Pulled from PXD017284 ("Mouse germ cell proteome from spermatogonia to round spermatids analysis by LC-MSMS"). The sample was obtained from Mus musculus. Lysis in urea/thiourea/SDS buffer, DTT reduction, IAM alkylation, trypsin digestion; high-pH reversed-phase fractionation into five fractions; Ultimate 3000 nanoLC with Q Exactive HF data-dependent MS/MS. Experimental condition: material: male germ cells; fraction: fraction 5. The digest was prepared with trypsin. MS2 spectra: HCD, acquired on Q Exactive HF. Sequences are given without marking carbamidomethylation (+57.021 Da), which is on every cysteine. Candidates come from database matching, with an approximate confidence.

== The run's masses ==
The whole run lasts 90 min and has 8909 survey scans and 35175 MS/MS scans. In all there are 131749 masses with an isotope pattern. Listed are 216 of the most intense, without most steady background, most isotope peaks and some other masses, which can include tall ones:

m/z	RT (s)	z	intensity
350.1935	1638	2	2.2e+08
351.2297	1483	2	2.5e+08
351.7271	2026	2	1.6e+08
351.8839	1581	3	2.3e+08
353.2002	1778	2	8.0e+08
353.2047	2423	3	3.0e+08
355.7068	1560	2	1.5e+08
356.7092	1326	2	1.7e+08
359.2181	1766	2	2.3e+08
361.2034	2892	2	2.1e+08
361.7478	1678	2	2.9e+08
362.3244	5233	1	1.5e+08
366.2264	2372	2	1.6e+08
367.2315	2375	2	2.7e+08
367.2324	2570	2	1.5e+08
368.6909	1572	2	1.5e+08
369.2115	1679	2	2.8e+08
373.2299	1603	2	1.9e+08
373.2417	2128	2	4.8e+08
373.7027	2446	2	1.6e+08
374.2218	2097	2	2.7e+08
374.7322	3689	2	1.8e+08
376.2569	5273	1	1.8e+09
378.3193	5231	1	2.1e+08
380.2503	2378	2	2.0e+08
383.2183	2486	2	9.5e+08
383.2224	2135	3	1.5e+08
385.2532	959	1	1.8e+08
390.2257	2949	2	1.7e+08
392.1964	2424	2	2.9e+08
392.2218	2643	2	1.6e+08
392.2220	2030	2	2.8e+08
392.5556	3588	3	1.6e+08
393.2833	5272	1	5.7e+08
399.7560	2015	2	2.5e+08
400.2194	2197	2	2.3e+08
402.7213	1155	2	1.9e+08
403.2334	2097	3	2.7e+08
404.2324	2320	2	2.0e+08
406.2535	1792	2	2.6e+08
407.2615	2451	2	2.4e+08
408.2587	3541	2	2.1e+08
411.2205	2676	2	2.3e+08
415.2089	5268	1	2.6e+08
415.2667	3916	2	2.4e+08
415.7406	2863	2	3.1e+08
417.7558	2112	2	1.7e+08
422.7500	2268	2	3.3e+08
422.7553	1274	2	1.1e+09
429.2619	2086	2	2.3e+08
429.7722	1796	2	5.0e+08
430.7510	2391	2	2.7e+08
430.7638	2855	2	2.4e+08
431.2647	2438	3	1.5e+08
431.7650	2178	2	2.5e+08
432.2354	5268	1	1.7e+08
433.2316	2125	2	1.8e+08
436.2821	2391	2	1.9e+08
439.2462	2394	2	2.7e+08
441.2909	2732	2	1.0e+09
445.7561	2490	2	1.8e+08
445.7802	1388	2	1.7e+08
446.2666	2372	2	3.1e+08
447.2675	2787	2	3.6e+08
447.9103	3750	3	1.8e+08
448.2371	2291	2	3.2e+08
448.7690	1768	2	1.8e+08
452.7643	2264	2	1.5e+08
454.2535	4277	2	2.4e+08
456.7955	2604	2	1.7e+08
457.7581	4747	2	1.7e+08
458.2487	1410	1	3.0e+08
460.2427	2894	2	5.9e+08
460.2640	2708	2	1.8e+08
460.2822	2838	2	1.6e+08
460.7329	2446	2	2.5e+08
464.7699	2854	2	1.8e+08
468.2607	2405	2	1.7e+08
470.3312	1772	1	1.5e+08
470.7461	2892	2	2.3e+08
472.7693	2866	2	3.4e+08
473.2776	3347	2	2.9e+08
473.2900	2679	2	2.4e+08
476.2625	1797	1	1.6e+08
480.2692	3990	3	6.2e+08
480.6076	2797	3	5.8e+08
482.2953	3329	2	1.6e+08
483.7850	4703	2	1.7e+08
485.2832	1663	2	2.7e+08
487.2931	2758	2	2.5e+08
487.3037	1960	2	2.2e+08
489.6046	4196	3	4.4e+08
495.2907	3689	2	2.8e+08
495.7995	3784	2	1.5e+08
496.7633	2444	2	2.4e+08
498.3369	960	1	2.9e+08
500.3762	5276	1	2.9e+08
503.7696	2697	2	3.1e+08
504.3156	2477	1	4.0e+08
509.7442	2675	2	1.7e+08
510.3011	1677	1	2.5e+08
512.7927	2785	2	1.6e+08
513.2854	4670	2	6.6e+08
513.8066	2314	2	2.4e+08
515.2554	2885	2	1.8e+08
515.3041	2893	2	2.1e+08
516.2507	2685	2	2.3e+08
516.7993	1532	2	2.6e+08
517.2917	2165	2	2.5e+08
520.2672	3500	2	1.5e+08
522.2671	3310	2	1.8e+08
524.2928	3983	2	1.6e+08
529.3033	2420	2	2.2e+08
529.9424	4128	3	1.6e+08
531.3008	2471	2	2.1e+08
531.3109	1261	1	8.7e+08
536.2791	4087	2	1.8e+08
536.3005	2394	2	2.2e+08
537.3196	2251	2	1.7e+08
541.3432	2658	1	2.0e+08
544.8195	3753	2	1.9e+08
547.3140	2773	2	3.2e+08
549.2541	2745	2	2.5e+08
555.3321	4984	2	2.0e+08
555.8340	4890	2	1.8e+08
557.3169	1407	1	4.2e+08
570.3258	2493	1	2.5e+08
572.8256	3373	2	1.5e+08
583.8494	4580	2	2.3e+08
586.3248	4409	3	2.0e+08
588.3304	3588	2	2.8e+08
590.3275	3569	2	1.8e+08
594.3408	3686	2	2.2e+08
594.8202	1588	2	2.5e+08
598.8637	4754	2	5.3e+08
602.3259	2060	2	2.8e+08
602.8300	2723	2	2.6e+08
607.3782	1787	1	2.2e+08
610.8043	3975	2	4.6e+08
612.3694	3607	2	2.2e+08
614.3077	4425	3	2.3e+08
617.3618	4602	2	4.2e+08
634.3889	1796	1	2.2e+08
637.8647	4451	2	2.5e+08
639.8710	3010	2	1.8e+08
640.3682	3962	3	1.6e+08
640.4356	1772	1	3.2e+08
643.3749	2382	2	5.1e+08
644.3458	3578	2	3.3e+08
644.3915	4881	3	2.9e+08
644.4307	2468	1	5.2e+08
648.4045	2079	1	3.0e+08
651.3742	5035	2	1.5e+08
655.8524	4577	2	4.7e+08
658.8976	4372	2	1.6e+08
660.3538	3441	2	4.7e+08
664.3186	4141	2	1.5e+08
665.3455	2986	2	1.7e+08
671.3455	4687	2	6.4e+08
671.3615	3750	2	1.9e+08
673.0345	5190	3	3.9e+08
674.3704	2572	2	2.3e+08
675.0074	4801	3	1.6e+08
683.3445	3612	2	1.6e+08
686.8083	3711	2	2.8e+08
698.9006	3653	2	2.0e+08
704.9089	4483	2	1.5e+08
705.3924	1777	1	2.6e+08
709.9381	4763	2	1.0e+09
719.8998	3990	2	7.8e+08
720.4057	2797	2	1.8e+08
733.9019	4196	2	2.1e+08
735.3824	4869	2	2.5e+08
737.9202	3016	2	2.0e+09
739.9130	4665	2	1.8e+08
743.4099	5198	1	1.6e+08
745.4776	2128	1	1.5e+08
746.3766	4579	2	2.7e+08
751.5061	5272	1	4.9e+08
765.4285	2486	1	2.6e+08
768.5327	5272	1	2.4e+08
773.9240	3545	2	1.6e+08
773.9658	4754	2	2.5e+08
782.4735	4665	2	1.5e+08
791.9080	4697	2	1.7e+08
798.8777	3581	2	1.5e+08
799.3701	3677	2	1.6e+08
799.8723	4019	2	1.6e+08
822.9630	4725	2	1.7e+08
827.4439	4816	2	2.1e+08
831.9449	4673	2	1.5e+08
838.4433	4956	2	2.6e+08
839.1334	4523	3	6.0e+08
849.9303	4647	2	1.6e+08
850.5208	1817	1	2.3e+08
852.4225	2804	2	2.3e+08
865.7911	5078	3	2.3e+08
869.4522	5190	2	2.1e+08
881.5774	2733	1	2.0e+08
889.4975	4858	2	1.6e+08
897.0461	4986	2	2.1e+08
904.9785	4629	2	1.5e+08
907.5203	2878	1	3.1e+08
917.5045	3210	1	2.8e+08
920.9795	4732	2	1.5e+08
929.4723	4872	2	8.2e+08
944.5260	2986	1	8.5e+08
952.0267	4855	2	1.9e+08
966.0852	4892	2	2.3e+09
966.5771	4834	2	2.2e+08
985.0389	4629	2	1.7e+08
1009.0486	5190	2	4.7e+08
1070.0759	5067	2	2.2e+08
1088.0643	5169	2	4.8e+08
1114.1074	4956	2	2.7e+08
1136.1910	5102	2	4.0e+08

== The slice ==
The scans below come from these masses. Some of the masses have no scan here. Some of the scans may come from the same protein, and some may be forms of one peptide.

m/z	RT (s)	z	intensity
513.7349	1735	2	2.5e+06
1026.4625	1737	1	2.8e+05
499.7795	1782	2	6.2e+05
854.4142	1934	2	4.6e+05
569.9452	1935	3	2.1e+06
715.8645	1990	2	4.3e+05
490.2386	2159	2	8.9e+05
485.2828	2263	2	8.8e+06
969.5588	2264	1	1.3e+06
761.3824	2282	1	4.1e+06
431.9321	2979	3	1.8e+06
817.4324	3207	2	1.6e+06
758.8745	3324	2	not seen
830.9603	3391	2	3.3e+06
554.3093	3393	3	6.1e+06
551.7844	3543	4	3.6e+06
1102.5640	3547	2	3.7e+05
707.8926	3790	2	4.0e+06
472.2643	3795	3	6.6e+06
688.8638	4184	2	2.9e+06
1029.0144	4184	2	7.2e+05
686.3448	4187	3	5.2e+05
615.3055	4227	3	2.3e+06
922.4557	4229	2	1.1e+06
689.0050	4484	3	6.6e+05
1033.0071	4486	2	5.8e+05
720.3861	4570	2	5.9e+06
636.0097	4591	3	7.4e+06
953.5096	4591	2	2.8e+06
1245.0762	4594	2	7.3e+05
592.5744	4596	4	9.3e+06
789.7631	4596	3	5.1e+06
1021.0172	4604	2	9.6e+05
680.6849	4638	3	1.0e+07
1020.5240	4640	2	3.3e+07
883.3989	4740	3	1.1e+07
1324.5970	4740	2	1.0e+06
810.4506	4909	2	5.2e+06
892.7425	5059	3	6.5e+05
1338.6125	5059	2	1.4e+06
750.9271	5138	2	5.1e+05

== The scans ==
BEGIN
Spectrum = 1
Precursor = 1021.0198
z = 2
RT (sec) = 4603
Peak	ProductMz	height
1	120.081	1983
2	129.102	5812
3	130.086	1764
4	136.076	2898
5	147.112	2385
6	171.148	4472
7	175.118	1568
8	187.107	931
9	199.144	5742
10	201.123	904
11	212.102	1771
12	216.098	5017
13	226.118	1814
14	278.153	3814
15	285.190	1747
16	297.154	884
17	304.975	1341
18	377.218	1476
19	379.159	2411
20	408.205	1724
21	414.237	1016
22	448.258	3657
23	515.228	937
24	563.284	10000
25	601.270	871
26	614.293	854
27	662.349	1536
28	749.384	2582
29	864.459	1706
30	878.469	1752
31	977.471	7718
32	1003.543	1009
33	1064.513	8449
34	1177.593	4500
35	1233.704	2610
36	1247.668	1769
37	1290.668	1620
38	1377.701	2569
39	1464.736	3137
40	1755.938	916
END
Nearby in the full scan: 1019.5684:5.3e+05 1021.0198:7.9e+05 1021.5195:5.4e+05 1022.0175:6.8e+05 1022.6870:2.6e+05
Best hit: VVSQYSSLLSPMSVN[Deamidated]AVMK (almost certain)
Peaks accounted for: 147.112 = y1, 278.153 = y2, 377.218 = y3, 448.258 = y4, 563.284 = y5, 662.349 = y6, 749.384 = y7, 977.471 = y9, 1064.513 = y10, 1177.593 = y11, 1290.668 = y12, 1377.701 = y13, 1464.736 = y14, 199.144 = b2, 414.237 = b4, 864.459 = b8, 129.102 = y1-H2O, 130.086 = y1-NH3, 171.148 = a2, 187.107 = int(VS), 201.123 = int(SL), 216.098 = int(SQ), 379.159 = int(SQY), 136.076 = Imm-Y

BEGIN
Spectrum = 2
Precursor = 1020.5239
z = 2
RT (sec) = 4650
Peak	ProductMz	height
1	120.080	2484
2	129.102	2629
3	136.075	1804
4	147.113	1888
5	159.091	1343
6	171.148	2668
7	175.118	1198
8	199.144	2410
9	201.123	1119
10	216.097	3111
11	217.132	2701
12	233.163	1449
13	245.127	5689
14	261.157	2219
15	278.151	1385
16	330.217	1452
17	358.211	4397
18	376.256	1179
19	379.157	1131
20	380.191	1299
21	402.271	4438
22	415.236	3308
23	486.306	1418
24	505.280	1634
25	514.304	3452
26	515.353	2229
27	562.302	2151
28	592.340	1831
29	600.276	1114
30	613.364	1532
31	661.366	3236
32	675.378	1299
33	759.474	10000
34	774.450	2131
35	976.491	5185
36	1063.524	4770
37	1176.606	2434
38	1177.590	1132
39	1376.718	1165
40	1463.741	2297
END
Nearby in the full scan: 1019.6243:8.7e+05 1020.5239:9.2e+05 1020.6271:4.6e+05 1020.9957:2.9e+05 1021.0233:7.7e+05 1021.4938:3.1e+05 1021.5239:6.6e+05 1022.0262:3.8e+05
Compared with scan 1, the neutral mass is about 0.99 Da lighter. Shared peaks include scan 1's b2, y1 and y2. Moved by the same mass: that scan's y5 to 562.302, y6 to 661.366, y9 to 976.491, y10 to 1063.524, y11 to 1176.606.
Best hit: VVSQYSSLLSPMSVNAVMK (almost certain)
Peaks accounted for: 147.113 = y1, 278.151 = y2, 562.302 = y5, 661.366 = y6, 976.491 = y9, 1063.524 = y10, 1176.606 = y11, 1376.718 = y13, 1463.741 = y14, 199.144 = b2, 129.102 = y1-H2O, 171.148 = a2, 379.157 = int(SQY), 600.276 = int(PMSVNA), 136.075 = Imm-Y

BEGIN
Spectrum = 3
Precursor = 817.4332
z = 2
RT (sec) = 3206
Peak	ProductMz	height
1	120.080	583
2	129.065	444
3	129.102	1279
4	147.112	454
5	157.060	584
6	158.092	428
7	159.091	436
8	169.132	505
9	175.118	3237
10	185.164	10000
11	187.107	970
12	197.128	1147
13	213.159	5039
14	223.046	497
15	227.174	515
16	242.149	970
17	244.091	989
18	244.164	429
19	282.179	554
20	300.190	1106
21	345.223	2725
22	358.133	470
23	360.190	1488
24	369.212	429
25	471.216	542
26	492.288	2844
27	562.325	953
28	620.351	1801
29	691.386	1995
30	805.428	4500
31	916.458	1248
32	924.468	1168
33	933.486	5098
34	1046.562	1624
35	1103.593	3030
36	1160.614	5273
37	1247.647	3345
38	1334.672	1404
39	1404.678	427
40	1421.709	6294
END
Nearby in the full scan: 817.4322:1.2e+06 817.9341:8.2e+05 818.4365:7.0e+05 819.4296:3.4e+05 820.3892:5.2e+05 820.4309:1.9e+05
Best hit: LVSSSGGLQNAQFGIR (almost certain)
Peaks accounted for: 175.118 = y1, 345.223 = y3, 492.288 = y4, 620.351 = y5, 691.386 = y6, 805.428 = y7, 933.486 = y8, 1046.562 = y9, 1103.593 = y10, 1160.614 = y11, 1247.647 = y12, 1334.672 = y13, 1421.709 = y14, 213.159 = b2, 300.190 = b3, 158.092 = y1-NH3, 916.458 = y8-NH3, 1404.678 = y14-NH3, 282.179 = b3-H2O, 369.212 = b4-H2O, 185.164 = a2, 187.107 = int(VS), 242.149 = int(LQ), 120.080 = Imm-F

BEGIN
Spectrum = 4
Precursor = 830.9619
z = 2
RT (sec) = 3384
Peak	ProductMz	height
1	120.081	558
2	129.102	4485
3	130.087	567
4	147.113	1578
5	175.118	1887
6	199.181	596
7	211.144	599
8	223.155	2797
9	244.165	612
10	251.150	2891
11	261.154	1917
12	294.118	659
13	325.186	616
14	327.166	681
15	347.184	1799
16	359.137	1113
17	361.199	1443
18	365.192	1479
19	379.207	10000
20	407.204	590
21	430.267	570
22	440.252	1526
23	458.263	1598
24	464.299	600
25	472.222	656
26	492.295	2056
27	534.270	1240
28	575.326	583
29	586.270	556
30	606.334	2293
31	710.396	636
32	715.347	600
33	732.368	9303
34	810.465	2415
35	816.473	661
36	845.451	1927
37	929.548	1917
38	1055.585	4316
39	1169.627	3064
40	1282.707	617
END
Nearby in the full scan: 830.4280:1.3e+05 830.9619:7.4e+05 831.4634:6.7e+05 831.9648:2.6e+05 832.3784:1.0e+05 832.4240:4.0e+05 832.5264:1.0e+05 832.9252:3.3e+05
Best hit: LQHINPLLPTCLNK (almost certain)
Peaks accounted for: 147.113 = y1, 261.154 = y2, 534.270 = y4, 732.368 = y6, 845.451 = y7, 1055.585 = y9, 1169.627 = y10, 1282.707 = y11, 710.396 = y12++, 379.207 = b3, 492.295 = b4, 606.334 = b5, 816.473 = b7, 929.548 = b8, 129.102 = y1-H2O, 130.087 = y1-NH3, 715.347 = y6-NH3, 361.199 = b3-H2O, 464.299 = a4, 211.144 = int(PL), 223.155 = int(HI-CO), 251.150 = int(HI), 325.186 = int(INP), 359.137 = int(PTC), 365.192 = int(HIN), 472.222 = int(LPTC)

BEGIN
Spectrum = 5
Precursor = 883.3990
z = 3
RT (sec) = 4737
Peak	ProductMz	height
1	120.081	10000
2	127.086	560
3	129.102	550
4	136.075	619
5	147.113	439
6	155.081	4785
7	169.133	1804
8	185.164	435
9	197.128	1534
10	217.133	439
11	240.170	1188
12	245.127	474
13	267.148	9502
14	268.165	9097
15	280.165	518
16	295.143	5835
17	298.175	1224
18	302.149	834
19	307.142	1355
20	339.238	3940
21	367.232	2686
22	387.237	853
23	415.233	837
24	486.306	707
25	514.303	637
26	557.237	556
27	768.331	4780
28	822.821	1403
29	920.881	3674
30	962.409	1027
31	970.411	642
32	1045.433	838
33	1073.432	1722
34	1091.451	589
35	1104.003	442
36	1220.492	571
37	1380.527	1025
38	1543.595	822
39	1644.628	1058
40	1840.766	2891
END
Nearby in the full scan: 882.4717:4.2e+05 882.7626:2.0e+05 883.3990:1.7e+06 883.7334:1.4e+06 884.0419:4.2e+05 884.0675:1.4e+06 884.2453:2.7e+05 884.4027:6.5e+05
Best hit: FFFPGLVPVTYCEEGHPNSYCK (almost certain)
Peaks accounted for: 147.113 = y1, 307.142 = y2, 557.237 = y4, 768.331 = y6, 962.409 = y8, 1091.451 = y9, 1220.492 = y10, 1380.527 = y11, 1543.595 = y12, 1644.628 = y13, 822.821 = y13++, 1840.766 = y15, 920.881 = y15++, 970.411 = y16++, 1104.003 = y19++, 295.143 = b2, 129.102 = y1-H2O, 1073.432 = y9-H2O, 267.148 = a2, 127.086 = int(PG-CO), 155.081 = int(PG), 169.133 = int(VP-CO), 197.128 = int(VP), 217.133 = int(FP-CO), 245.127 = int(FP), 268.165 = int(PGL), 280.165 = int(PVT-H2O), 298.175 = int(PVT), 302.149 = int(FPG), 367.232 = int(PGLV), 415.233 = int(FPGL), 120.081 = Imm-F, 136.075 = Imm-Y

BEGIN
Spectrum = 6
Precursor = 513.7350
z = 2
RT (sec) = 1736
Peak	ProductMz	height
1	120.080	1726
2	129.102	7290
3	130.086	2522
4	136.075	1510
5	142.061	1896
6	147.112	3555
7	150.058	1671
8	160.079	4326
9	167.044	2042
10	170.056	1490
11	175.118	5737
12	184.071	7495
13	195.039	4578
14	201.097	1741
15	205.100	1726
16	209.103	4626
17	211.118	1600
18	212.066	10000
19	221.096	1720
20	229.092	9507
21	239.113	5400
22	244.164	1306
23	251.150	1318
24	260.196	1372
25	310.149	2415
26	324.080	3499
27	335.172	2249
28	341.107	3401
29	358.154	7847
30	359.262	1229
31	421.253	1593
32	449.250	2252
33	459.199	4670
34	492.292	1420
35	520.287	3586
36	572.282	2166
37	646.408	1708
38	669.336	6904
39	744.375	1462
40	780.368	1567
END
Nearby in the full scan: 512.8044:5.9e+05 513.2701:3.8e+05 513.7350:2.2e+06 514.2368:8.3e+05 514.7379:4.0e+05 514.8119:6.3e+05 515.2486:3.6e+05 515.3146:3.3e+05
Best hit: NNEPLTHAM (almost certain)
Peaks accounted for: 150.058 = y1, 221.096 = y2, 358.154 = y3, 459.199 = y4, 572.282 = y5, 669.336 = y6, 335.172 = y6++, 229.092 = b2, 780.368 = y7-H2O, 212.066 = b2-NH3, 341.107 = b3-NH3, 201.097 = a2, 310.149 = int(THA), 449.250 = int(PLTH), 520.287 = int(PLTHA)

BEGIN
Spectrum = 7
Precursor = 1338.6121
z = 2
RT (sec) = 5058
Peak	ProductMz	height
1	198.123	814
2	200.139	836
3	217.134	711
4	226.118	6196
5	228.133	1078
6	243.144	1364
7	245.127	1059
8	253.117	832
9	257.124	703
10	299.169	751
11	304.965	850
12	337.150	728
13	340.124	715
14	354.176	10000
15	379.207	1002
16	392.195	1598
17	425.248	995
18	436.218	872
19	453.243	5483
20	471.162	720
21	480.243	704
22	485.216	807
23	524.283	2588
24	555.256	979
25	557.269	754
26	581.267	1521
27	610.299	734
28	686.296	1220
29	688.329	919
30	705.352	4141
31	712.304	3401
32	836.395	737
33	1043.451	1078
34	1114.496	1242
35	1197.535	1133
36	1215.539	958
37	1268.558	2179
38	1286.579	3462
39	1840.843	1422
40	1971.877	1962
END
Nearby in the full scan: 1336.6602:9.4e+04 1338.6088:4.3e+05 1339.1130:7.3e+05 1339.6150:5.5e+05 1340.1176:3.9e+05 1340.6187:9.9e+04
Best hit: IQHSDMPSFATAPFFYMPQQVAY (almost certain)
Peaks accounted for: 253.117 = y2, 480.243 = y4, 705.352 = y6, 836.395 = y7, 379.207 = b3, 581.267 = b5, 712.304 = b6, 1043.451 = b9, 1114.496 = b10, 1215.539 = b11, 1286.579 = b12, 1840.843 = b16, 1971.877 = b17, 688.329 = y6-NH3, 1197.535 = b11-H2O, 1268.558 = b12-H2O, 299.169 = int(QVA), 340.124 = int(HSD), 354.176 = int(PQQ), 392.195 = int(PFF), 453.243 = int(PQQV), 471.162 = int(HSDM), 485.216 = int(MPQQ), 524.283 = int(PQQVA), 555.256 = int(PFFY), 686.296 = int(PFFYM)

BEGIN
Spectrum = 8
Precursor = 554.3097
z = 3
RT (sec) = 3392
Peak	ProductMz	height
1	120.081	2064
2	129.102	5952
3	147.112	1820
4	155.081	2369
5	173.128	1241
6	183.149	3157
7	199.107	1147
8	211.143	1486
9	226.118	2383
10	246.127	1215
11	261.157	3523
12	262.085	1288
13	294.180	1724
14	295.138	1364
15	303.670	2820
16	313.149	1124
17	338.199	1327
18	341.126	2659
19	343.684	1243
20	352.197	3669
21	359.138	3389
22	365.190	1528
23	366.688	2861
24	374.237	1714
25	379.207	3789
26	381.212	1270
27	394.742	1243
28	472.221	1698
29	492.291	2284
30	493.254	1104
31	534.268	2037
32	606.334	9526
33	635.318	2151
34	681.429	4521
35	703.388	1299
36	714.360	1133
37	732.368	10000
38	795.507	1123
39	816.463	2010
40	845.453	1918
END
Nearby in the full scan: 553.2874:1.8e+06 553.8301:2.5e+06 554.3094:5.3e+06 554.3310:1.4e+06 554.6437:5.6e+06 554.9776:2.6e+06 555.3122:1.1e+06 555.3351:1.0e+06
The same neutral mass as scan 4, in a different charge state and at about the same time. The peaks in common include scan 4's b4, b5, b7, y1, y2, y4, y6 and y7.
Best hit: LQHINPLLPTCLNK (almost certain)
Peaks accounted for: 147.112 = y1, 261.157 = y2, 374.237 = y3, 534.268 = y4, 635.318 = y5, 732.368 = y6, 366.688 = y6++, 845.453 = y7, 379.207 = b3, 492.291 = b4, 606.334 = b5, 303.670 = b5++, 703.388 = b6, 352.197 = b6++, 816.463 = b7, 129.102 = y1-H2O, 714.360 = y6-H2O, 343.684 = b6-NH3++, 183.149 = int(PL-CO), 199.107 = int(PT), 211.143 = int(PL), 262.085 = int(TC), 341.126 = int(PTC-H2O), 359.138 = int(PTC), 365.190 = int(HIN), 472.221 = int(LPTC)

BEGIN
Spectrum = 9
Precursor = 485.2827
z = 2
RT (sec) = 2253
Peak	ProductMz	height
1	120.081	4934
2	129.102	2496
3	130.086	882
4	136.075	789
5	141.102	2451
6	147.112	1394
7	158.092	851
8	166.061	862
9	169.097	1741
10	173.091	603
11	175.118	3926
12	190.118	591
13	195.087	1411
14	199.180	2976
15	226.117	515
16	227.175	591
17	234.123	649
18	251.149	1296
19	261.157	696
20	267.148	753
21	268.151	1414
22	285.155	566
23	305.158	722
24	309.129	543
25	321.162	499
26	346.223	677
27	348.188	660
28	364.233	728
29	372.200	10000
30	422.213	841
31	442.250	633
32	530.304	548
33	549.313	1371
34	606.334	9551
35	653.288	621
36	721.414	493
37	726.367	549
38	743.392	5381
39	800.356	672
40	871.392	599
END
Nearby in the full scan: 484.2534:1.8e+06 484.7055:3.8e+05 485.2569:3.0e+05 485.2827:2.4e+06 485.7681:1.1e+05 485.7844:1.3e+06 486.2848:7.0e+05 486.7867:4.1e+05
Best hit: LIHGNLFR (almost certain)
Peaks accounted for: 175.118 = y1, 549.313 = y4, 606.334 = y5, 743.392 = y6, 372.200 = y6++, 227.175 = b2, 364.233 = b3, 268.151 = b5++, 158.092 = y1-NH3, 305.158 = y2-NH3, 726.367 = y6-NH3, 346.223 = b3-H2O, 199.180 = a2, 195.087 = int(HG), 251.149 = int(IH), 261.157 = int(LF), 285.155 = int(GNL), 309.129 = int(HGN), 422.213 = int(IHGN), 120.081 = Imm-F

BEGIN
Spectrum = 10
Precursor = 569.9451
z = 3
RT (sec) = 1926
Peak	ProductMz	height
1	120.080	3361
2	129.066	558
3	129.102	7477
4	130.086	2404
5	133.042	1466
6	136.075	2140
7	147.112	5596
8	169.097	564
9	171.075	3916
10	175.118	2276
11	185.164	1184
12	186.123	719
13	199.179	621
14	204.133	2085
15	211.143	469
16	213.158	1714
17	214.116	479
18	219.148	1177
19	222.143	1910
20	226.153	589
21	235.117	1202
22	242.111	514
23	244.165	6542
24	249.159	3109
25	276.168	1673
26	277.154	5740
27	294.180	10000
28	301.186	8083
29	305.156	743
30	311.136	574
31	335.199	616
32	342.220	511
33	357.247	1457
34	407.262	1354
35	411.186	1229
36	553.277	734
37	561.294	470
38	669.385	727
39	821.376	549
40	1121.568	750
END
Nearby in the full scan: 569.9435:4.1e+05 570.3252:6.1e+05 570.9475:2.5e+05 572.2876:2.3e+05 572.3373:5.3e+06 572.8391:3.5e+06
Best hit: [Acetyl]-AGACGKPHMSPASLPGK (almost certain)
Peaks accounted for: 147.112 = y1, 204.133 = y2, 301.186 = y3, 669.385 = y7, 335.199 = y7++, 1121.568 = y11, 561.294 = y11++, 171.075 = b2, 242.111 = b3, 821.376 = b8, 411.186 = b8++, 129.102 = y1-H2O, 130.086 = y1-NH3, 186.123 = y2-H2O, 214.116 = a3, 133.042 = Imm-C(cam)

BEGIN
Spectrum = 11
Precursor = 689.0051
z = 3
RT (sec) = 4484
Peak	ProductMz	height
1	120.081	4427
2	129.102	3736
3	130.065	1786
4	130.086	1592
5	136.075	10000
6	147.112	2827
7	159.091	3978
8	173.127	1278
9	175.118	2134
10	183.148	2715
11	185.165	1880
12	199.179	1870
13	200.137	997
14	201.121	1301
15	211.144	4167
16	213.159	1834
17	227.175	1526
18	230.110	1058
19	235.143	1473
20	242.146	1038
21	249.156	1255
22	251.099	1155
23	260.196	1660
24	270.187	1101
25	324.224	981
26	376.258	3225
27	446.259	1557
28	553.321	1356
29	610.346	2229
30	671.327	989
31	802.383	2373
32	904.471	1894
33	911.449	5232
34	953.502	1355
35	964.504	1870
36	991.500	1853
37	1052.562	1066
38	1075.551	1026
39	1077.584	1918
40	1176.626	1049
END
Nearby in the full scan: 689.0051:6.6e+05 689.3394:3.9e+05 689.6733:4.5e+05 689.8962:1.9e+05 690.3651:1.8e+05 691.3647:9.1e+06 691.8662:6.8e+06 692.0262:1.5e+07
Best hit: RLPWGWDYSGSSNLGELK (almost certain)
Peaks accounted for: 147.112 = y1, 260.196 = y2, 446.259 = y4, 904.471 = y9, 991.500 = y10, 270.187 = b2, 553.321 = b4, 610.346 = b5, 911.449 = b7, 129.102 = y1-H2O, 130.086 = y1-NH3, 175.118 = b3-H2O++, 183.148 = int(LP-CO), 211.144 = int(LP), 136.075 = Imm-Y, 159.091 = Imm-W

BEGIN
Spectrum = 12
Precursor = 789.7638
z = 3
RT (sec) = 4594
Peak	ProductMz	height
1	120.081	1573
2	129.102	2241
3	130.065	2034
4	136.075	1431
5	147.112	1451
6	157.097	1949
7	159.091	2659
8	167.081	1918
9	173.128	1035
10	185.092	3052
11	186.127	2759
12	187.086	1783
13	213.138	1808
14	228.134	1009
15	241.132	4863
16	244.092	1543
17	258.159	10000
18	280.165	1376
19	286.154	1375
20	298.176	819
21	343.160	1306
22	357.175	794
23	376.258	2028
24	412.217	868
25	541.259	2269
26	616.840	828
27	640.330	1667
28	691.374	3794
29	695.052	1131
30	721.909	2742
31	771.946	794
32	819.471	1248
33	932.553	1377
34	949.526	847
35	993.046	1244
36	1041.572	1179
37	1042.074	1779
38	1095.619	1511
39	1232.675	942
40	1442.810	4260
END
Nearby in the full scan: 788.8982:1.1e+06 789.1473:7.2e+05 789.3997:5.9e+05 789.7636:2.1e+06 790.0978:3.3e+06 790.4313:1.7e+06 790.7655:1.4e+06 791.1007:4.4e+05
Best hit: WVPSLNEVPLHYLKPNSFVK (almost certain)
Peaks accounted for: 147.112 = y1, 691.374 = y6, 819.471 = y7, 932.553 = y8, 1095.619 = y9, 1232.675 = y10, 616.840 = y10++, 1442.810 = y12, 721.909 = y12++, 949.526 = y16++, 993.046 = y17++, 1041.572 = y18++, 286.154 = b2, 129.102 = y1-H2O, 258.159 = a2, 157.097 = int(PS-CO), 167.081 = int(PS-H2O), 185.092 = int(PS), 228.134 = int(LN), 244.092 = int(NE), 280.165 = int(PSL-H2O), 298.176 = int(PSL), 343.160 = int(NEV), 357.175 = int(LNE), 412.217 = int(PSLN), 541.259 = int(PSLNE), 640.330 = int(PSLNEV), 120.081 = Imm-F, 136.075 = Imm-Y, 159.091 = Imm-W, 1042.074 = y18++ M+1

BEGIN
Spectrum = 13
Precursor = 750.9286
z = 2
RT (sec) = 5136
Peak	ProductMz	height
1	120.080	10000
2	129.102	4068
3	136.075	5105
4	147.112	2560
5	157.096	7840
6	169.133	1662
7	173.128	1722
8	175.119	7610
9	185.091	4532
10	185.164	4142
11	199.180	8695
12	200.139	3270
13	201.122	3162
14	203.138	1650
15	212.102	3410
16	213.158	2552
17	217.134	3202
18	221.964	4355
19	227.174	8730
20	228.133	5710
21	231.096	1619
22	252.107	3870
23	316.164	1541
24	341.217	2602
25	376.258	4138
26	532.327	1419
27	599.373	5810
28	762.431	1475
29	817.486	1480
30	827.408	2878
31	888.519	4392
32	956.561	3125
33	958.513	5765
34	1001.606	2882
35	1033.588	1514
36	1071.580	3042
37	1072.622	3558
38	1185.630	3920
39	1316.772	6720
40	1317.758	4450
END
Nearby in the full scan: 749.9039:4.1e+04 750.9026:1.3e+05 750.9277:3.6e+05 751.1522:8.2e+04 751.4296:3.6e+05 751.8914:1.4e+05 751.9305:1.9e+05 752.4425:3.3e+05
Best hit: SPPFALATALPFLR (highly likely)
Peaks accounted for: 175.119 = y1, 532.327 = y4, 817.486 = y7, 888.519 = y8, 1001.606 = y9, 1316.772 = y12, 185.091 = b2, 157.096 = a2, 316.164 = int(PFA), 120.080 = Imm-F

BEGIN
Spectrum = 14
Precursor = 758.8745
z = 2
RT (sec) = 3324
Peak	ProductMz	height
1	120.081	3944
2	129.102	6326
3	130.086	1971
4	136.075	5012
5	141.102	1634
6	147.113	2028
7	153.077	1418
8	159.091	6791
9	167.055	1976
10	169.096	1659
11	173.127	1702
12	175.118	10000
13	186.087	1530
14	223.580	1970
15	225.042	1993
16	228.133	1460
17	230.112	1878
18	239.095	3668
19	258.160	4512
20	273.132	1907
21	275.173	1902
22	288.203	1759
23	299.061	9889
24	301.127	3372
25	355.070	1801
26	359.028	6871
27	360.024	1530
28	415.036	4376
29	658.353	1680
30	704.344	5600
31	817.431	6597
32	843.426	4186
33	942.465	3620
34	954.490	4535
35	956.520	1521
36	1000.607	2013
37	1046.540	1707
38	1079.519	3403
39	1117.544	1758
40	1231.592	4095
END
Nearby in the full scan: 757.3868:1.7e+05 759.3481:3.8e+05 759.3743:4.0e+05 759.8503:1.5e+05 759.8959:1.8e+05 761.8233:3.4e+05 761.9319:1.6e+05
Best hit: WVNYHLTNAGWR (almost certain)
Peaks accounted for: 175.118 = y1, 704.344 = y6, 817.431 = y7, 954.490 = y8, 1117.544 = y9, 1231.592 = y10, 258.160 = a2, 136.075 = Imm-Y, 159.091 = Imm-W

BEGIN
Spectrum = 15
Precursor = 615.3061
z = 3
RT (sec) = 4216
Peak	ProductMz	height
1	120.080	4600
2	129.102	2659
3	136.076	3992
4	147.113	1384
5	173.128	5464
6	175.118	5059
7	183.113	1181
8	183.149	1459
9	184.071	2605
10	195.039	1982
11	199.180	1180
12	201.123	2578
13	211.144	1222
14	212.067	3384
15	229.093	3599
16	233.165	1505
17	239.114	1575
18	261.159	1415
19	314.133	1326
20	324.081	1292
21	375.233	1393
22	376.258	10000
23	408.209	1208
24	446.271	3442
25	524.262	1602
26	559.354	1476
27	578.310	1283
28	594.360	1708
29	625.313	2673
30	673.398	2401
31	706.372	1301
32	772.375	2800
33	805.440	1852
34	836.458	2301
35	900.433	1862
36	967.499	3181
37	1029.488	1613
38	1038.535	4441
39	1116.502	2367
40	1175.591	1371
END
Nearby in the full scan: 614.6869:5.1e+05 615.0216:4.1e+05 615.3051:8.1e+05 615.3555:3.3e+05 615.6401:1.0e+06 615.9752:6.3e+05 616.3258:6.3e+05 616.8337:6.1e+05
Against scan 6, this peptide measures about 817.44 Da heavier. Shared peaks include that scan's b2. Moved by the same mass: scan 6's y1 to 967.499 (y8 here), y2 to 1038.535 (y9 here), y3 to 1175.591 (y10 here).
Best hit: NNEPLTHAMYNLASLR (almost certain)
Peaks accounted for: 175.118 = y1, 375.233 = y3, 446.271 = y4, 559.354 = y5, 673.398 = y6, 836.458 = y7, 967.499 = y8, 1038.535 = y9, 1175.591 = y10, 229.093 = b2, 212.067 = b2-NH3, 136.076 = Imm-Y

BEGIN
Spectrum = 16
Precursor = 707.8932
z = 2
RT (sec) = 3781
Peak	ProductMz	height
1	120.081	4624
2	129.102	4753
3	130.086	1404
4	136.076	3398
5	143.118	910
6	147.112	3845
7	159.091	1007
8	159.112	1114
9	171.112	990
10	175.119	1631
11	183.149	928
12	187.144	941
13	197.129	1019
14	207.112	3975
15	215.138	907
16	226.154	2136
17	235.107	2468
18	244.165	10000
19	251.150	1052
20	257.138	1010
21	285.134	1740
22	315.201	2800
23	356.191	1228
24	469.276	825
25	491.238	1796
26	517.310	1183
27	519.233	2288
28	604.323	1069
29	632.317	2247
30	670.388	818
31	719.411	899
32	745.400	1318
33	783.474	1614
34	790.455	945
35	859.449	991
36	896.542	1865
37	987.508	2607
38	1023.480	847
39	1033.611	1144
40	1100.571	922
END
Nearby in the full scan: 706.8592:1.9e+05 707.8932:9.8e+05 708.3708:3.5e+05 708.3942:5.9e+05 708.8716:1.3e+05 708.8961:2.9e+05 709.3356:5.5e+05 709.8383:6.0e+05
Best hit: AYFHLLNQIAPK (almost certain)
Peaks accounted for: 147.112 = y1, 244.165 = y2, 315.201 = y3, 670.388 = y6, 783.474 = y7, 1033.611 = y9, 517.310 = y9++, 235.107 = b2, 519.233 = b4, 632.317 = b5, 745.400 = b6, 859.449 = b7, 987.508 = b8, 129.102 = y1-H2O, 130.086 = y1-NH3, 226.154 = y2-H2O, 207.112 = a2, 491.238 = a4, 604.323 = a5, 251.150 = int(HL), 257.138 = int(FH-CO), 285.134 = int(FH), 356.191 = int(LNQ), 469.276 = int(LLNQ), 120.081 = Imm-F, 136.076 = Imm-Y

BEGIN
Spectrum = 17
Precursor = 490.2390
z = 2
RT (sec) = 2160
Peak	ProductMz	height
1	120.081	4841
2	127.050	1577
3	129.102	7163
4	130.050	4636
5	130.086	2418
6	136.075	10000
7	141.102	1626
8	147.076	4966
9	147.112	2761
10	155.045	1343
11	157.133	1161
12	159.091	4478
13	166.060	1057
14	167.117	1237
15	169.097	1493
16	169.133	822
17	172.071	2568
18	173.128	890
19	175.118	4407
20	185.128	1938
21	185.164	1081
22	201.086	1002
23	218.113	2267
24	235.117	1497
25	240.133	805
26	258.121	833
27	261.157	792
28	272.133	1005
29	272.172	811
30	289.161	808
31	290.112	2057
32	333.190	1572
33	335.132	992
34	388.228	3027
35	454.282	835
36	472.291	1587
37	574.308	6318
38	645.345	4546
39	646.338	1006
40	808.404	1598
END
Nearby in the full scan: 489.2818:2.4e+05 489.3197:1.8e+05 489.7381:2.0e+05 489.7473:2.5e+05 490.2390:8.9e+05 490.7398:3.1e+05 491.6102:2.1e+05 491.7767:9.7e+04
Best hit: GNYAWVNR (almost certain)
Peaks accounted for: 175.118 = y1, 289.161 = y2, 388.228 = y3, 574.308 = y4, 645.345 = y5, 808.404 = y6, 172.071 = b2, 335.132 = b3, 272.133 = y2-NH3, 155.045 = b2-NH3, 258.121 = int(AW), 136.075 = Imm-Y, 159.091 = Imm-W

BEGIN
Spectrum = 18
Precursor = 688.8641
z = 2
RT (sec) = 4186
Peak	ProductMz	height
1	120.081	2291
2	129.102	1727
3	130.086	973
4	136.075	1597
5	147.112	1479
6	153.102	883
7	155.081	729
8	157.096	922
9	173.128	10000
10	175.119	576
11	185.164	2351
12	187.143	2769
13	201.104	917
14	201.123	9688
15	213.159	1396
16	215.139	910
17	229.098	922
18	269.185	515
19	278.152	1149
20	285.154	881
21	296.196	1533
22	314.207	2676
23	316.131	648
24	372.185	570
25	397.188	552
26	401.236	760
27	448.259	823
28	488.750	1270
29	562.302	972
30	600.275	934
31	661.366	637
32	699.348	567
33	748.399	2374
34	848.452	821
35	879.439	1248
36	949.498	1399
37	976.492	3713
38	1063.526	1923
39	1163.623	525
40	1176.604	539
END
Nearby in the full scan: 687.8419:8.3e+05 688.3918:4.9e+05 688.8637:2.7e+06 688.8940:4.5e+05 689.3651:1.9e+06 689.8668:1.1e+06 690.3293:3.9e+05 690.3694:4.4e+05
Compared with scan 2, this peptide measures about 663.32 Da lighter. Recurring here: scan 2's y1, y2, y5, y6, y9, y10 and y11.
Best hit: SLLSPMSVNAVMK (almost certain)
Peaks accounted for: 147.112 = y1, 278.152 = y2, 448.259 = y4, 562.302 = y5, 661.366 = y6, 748.399 = y7, 879.439 = y8, 976.492 = y9, 488.750 = y9++, 1063.526 = y10, 1176.604 = y11, 201.123 = b2, 314.207 = b3, 401.236 = b4, 129.102 = y1-H2O, 130.086 = y1-NH3, 296.196 = b3-H2O, 173.128 = a2, 201.104 = int(PM-CO), 229.098 = int(PM), 285.154 = int(VNA), 316.131 = int(SPM), 372.185 = int(SVNA), 600.275 = int(PMSVNA)

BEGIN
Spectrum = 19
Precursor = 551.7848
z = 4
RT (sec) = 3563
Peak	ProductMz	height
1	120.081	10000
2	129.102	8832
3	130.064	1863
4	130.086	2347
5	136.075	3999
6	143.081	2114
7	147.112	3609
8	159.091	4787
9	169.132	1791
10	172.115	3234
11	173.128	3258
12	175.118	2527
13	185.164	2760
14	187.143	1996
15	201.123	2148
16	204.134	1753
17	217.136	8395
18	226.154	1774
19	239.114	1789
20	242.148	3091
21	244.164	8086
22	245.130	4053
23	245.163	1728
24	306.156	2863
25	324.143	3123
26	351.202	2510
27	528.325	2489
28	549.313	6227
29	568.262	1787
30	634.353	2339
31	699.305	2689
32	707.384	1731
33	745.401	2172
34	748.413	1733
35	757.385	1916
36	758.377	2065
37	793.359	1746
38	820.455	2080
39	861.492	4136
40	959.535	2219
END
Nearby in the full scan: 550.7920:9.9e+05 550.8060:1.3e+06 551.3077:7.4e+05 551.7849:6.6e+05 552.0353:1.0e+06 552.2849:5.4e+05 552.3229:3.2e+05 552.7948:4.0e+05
Best hit: MLINQHTLLFGGDTNPAHPK (about even)
Peaks accounted for: 147.112 = y1, 244.164 = y2, 549.313 = y5, 245.130 = b2, 129.102 = y1-H2O, 130.086 = y1-NH3, 226.154 = y2-H2O, 217.136 = a2, 306.156 = int(PAH), 120.081 = Imm-F

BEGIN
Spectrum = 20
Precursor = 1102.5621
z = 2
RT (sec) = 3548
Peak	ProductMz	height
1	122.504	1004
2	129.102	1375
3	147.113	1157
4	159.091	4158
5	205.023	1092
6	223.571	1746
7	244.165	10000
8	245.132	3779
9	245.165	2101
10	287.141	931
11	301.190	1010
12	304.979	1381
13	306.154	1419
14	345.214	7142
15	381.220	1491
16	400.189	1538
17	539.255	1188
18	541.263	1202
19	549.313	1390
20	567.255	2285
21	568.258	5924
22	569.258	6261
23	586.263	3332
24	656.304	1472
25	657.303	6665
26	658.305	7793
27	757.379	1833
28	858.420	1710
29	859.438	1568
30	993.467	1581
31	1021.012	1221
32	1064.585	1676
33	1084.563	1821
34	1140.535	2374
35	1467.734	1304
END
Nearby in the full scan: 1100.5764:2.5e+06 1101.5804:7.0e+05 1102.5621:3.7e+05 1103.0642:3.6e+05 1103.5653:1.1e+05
Best hit: MLINQHTLLFGGDTNPAHPK (highly likely)
Peaks accounted for: 147.113 = y1, 244.165 = y2, 381.220 = y3, 549.313 = y5, 993.467 = y10, 1140.535 = y11, 1467.734 = y14, 245.132 = b2, 1064.585 = b9, 129.102 = y1-H2O, 858.420 = y16-NH3++, 1021.012 = b19-NH3++, 306.154 = int(PAH)

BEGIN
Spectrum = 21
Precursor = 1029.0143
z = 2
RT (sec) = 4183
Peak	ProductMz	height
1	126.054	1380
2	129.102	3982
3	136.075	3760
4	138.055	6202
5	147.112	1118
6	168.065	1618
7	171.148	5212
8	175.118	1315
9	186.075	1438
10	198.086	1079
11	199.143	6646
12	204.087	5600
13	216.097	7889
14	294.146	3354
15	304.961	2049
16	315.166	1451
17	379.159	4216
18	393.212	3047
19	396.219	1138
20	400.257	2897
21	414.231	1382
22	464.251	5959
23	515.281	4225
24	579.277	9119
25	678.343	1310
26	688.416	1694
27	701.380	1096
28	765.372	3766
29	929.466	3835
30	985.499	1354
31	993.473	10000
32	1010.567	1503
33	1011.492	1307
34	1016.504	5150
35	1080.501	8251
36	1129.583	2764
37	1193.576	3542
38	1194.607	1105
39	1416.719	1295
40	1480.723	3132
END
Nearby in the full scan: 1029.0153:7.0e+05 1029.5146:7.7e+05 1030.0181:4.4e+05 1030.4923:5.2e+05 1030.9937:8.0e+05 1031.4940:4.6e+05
Against scan 1, the neutral mass is about 15.99 Da heavier. Shared peaks include scan 1's b2, b4 and y1. Shifted by that mass: that scan's y2 to 294.146, y3 to 393.212, y4 to 464.251, y5 to 579.277, y6 to 678.343.
Best hit: VVSQYSSLLSPMSVN[Deamidated]AVM[Oxidation]K (almost certain)
Peaks accounted for: 147.112 = y1, 294.146 = y2, 393.212 = y3, 464.251 = y4, 579.277 = y5, 678.343 = y6, 765.372 = y7, 993.473 = y9, 1080.501 = y10, 1193.576 = y11, 1480.723 = y14, 199.143 = b2, 414.231 = b4, 129.102 = y1-H2O, 515.281 = y5-CH4SO, 701.380 = y7-CH4SO, 929.466 = y9-CH4SO, 1016.504 = y10-CH4SO, 1129.583 = y11-CH4SO, 396.219 = b4-H2O, 171.148 = a2, 198.086 = int(SQ-H2O), 216.097 = int(SQ), 315.166 = int(VSQ), 379.159 = int(SQY), 136.075 = Imm-Y

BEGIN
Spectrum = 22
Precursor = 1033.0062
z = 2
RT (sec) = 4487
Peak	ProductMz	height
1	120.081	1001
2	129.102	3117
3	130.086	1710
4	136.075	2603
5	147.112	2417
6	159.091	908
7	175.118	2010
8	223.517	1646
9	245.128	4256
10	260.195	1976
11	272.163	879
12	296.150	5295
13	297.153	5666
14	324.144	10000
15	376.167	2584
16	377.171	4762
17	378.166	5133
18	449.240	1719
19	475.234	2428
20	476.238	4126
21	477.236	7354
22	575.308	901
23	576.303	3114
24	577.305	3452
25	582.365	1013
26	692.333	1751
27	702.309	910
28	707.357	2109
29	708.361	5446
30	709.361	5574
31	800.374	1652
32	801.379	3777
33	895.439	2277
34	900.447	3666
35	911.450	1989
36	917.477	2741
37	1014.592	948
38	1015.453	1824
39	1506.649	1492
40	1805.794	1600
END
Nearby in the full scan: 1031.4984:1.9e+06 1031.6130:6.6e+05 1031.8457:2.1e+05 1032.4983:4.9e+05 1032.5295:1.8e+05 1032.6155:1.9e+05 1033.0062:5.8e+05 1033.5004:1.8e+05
Same neutral mass as scan 11, in a different charge state and at about the same time. The peaks in common include that scan's b7, y1 and y2.
Best hit: RLPWGWDYSGSSNLGELK (about even)
Peaks accounted for: 147.112 = y1, 260.195 = y2, 911.450 = b7, 1506.649 = b13, 1805.794 = b16, 129.102 = y1-H2O, 130.086 = y1-NH3, 801.379 = b14-H2O++, 136.075 = Imm-Y, 159.091 = Imm-W

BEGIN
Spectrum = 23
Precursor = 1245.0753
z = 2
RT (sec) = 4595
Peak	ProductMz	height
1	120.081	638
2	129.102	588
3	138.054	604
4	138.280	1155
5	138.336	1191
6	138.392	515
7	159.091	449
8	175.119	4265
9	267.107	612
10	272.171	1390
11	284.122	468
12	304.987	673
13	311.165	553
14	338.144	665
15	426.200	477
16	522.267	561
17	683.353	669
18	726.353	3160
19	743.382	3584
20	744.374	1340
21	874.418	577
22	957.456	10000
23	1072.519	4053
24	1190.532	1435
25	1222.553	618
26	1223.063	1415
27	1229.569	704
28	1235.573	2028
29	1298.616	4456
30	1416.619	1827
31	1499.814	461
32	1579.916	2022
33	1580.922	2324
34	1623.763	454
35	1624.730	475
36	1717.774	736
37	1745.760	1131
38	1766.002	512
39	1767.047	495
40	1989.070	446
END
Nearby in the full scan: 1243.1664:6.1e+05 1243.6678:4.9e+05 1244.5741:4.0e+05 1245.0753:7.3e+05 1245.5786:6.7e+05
Best hit: FGSPADSWWRPEPTMPPTSWR via the M+1 peak (highly likely)
Peaks accounted for: 175.119 = y1, 743.382 = y6, 874.418 = y7, 1072.519 = y9, 1298.616 = y11, 957.456 = y15++, 1190.532 = b10, 1416.619 = b12, 1745.760 = b15, 726.353 = y6-NH3, 1623.763 = y13-NH3, 1717.774 = a15, 1235.573 = p-H2O++, 284.122 = int(PAD), 120.081 = Imm-F, 159.091 = Imm-W

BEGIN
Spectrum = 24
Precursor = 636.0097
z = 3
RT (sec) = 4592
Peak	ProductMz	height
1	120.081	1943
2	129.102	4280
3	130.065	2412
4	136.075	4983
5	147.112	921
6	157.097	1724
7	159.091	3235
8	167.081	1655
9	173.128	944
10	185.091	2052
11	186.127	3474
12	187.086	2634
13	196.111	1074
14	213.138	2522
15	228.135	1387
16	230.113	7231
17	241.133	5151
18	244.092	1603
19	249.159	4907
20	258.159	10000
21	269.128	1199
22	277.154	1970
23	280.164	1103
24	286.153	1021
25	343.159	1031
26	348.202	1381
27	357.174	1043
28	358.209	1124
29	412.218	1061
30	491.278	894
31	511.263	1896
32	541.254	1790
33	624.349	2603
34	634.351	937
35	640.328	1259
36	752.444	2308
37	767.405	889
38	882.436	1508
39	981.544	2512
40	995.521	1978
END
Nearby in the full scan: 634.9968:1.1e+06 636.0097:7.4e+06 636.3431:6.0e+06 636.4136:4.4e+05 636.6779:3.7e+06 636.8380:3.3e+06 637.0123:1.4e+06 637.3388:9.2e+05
Compared with scan 12, the neutral mass is about 461.26 Da lighter. The peaks in common include that scan's b2. Shifted by that mass, divided by the ion's charge: that scan's y6 to 230.113 (y2 here), y7 to 358.209 (y3 here), y9 to 634.351 (y5 here), y12 to 981.544 (y8 here), y12++ to 491.278 (y8++ here).
Best hit: WVPSLNEVPLHYLKPN (highly likely)
Peaks accounted for: 230.113 = y2, 358.209 = y3, 634.351 = y5, 981.544 = y8, 491.278 = y8++, 286.153 = b2, 258.159 = a2, 343.159 = int(NEV), 348.202 = int(PLH), 357.174 = int(LNE), 412.218 = int(PSLN), 511.263 = int(PLHY), 624.349 = int(PLHYL), 640.328 = int(PSLNEV), 752.444 = int(PLHYLK), 136.075 = Imm-Y, 159.091 = Imm-W

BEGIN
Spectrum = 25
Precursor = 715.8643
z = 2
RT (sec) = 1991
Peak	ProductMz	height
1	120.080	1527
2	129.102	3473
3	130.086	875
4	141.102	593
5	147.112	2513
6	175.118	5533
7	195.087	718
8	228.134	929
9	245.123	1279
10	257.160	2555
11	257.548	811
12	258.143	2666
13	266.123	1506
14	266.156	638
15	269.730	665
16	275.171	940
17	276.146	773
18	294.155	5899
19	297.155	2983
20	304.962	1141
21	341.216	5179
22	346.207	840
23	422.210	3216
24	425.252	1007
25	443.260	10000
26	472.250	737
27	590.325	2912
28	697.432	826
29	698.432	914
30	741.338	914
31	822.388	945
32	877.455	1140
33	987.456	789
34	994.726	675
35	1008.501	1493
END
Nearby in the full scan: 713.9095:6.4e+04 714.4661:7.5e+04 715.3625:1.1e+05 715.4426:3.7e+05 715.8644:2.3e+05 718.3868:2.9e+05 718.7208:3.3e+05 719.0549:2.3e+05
Best hit: VGHQMSTVFPAQK via the M+1 peak (almost certain)
Peaks accounted for: 147.112 = y1, 275.171 = y2, 346.207 = y3, 443.260 = y4, 590.325 = y5, 1008.501 = y9, 294.155 = b3, 422.210 = b4, 741.338 = b7, 987.456 = b9, 130.086 = y1-NH3, 257.160 = y2-H2O, 258.143 = y2-NH3, 425.252 = y4-H2O, 276.146 = b3-H2O, 822.388 = b8-H2O, 129.102 = a2, 266.156 = a3, 195.087 = int(GH), 266.123 = int(HQ), 297.155 = int(PAQ), 120.080 = Imm-F

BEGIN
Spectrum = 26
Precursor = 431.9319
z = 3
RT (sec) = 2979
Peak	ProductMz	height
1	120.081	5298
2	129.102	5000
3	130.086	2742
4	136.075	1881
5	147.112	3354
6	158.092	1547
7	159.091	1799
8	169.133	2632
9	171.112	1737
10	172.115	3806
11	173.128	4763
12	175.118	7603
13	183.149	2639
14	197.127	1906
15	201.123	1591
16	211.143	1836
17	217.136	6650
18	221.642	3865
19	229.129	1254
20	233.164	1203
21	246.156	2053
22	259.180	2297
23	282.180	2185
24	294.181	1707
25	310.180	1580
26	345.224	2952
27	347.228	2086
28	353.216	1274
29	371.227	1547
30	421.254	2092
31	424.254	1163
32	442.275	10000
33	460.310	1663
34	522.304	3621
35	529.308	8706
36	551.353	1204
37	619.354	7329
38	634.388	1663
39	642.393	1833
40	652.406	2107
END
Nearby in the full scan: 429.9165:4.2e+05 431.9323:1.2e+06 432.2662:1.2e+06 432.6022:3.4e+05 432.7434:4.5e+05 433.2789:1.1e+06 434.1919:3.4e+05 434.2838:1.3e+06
Best hit: EKLPLAISPVAR (almost certain)
Peaks accounted for: 175.118 = y1, 246.156 = y2, 345.224 = y3, 442.275 = y4, 221.642 = y4++, 529.308 = y5, 642.393 = y6, 371.227 = b3, 652.406 = b6, 158.092 = y1-NH3, 229.129 = y2-NH3, 353.216 = b3-H2O, 282.180 = b5-H2O++, 634.388 = b6-H2O

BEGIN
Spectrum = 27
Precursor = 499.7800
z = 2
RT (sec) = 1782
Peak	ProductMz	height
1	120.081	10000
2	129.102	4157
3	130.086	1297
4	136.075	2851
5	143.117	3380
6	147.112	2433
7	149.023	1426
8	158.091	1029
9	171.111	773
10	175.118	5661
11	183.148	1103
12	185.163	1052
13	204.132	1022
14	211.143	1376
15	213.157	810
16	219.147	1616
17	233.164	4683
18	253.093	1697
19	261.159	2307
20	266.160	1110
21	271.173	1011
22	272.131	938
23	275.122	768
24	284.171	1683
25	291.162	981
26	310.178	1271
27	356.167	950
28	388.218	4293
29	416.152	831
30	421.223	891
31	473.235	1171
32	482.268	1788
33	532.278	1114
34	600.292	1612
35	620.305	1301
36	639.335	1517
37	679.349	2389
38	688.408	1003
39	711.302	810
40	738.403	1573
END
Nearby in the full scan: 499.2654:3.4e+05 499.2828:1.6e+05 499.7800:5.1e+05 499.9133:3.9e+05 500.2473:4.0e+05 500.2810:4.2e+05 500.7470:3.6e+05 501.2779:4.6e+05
Best hit: FLVFAHHK (almost certain)
Peaks accounted for: 147.112 = y1, 284.171 = y2, 639.335 = y5, 738.403 = y6, 261.159 = b2, 129.102 = y1-H2O, 130.086 = y1-NH3, 266.160 = y2-H2O, 233.164 = a2, 120.081 = Imm-F

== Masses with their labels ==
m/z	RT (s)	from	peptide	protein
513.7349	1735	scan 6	NNEPLTHAM	Dhx30
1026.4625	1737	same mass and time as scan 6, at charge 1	NNEPLTHAM	Dhx30
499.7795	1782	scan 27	FLVFAHHK	Smarcal1
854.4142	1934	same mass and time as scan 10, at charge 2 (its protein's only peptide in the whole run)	[Acetyl]-AGACGKPHMSPASLPGK	Bop1 (rests on one peptide)
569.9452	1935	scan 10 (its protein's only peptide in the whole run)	[Acetyl]-AGACGKPHMSPASLPGK	Bop1 (rests on one peptide)
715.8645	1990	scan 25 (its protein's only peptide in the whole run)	VGHQMSTVFPAQK via the M+1 peak	Tex15 (rests on one peptide)
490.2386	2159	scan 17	GNYAWVNR	Rtcb
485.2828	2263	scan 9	LIHGNLFR	Tm9sf5
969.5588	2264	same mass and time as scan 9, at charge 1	LIHGNLFR	Tm9sf5
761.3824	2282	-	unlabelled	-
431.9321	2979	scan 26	EKLPLAISPVAR	Ttll12
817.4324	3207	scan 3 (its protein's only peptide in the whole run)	LVSSSGGLQNAQFGIR	Nagpa (rests on one peptide)
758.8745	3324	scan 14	WVNYHLTNAGWR	Pls1
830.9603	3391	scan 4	LQHINPLLPTCLNK	Mcmbp
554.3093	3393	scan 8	LQHINPLLPTCLNK	Mcmbp
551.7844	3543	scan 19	MLINQHTLLFGGDTNPAHPK (uncertain)	Pdk3, if the peptide is right
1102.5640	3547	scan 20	MLINQHTLLFGGDTNPAHPK	Pdk3
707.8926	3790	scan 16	AYFHLLNQIAPK	Pls1 (or a close relative)
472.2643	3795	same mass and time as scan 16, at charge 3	AYFHLLNQIAPK	Pls1 (or a close relative)
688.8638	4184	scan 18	SLLSPMSVNAVMK	Cct4
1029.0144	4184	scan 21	VVSQYSSLLSPMSVN[Deamidated]AVM[Oxidation]K	Cct4
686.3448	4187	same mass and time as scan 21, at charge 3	VVSQYSSLLSPMSVN[Deamidated]AVM[Oxidation]K	Cct4
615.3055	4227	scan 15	NNEPLTHAMYNLASLR	Dhx30
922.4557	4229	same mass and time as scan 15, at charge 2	NNEPLTHAMYNLASLR	Dhx30
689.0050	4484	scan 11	RLPWGWDYSGSSNLGELK	Smarcal1
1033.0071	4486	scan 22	RLPWGWDYSGSSNLGELK (uncertain)	Smarcal1, if the peptide is right
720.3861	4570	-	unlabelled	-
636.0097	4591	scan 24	WVPSLNEVPLHYLKPN	Mcmbp
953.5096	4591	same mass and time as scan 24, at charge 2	WVPSLNEVPLHYLKPN	Mcmbp
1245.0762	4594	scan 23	FGSPADSWWRPEPTMPPTSWR via the M+1 peak	Dhx30
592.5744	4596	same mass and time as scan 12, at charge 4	WVPSLNEVPLHYLKPNSFVK	Mcmbp
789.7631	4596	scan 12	WVPSLNEVPLHYLKPNSFVK	Mcmbp
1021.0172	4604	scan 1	VVSQYSSLLSPMSVN[Deamidated]AVMK	Cct4
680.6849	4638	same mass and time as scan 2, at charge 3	VVSQYSSLLSPMSVNAVMK	Cct4
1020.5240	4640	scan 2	VVSQYSSLLSPMSVNAVMK	Cct4
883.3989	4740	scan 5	FFFPGLVPVTYCEEGHPNSYCK	Tm9sf5
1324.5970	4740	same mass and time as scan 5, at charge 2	FFFPGLVPVTYCEEGHPNSYCK	Tm9sf5
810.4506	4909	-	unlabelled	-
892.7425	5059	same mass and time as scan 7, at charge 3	IQHSDMPSFATAPFFYMPQQVAY	Ttll12
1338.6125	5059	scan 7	IQHSDMPSFATAPFFYMPQQVAY	Ttll12
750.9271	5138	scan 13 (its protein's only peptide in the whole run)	SPPFALATALPFLR	Ubxn2a (rests on one peptide)

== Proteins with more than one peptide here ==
- Scans 1, 2, 18 and 21: 2 peptides of T-complex protein 1 subunit delta (Cct4, P80315). These scans cover residues 175-193 of its 539 residues.
- Scans 4, 8, 12 and 24: 3 peptides of Mini-chromosome maintenance complex-binding protein (Mcmbp, Q8R3C0). These scans cover residues 48-67 and 315-328 of its 642 residues.
- Scans 5 and 9: 2 peptides of Transmembrane 9 superfamily member (Tm9sf5, A2AFI6). These scans cover residues 44-65 and 359-366 of its 671 residues.
- Scans 6, 15 and 23: 3 peptides of ATP-dependent RNA helicase DHX30 (Dhx30, Q99PU8). These scans cover residues 169-189 and 344-359 of its 1217 residues.
- Scans 7 and 26: 2 peptides of Tubulin--tyrosine ligase-like protein 12 (Ttll12, Q3UDE2). These scans cover residues 196-218 and 283-294 of its 639 residues.
- Scans 11 and 27: 2 peptides of SWI/SNF-related matrix-associated actin-dependent regulator of chromatin subfamily A-like protein 1 (Smarcal1, Q8BJL0). These scans cover residues 576-593 and 686-693 of its 910 residues. Scan 22 may belong here too.
- Scans 14 and 16: 2 peptides of Plastin-1 (Pls1, Q3V0K9). These scans cover residues 275-286 and 300-311 of its 630 residues. 1 of the peptides could also come from a close relative.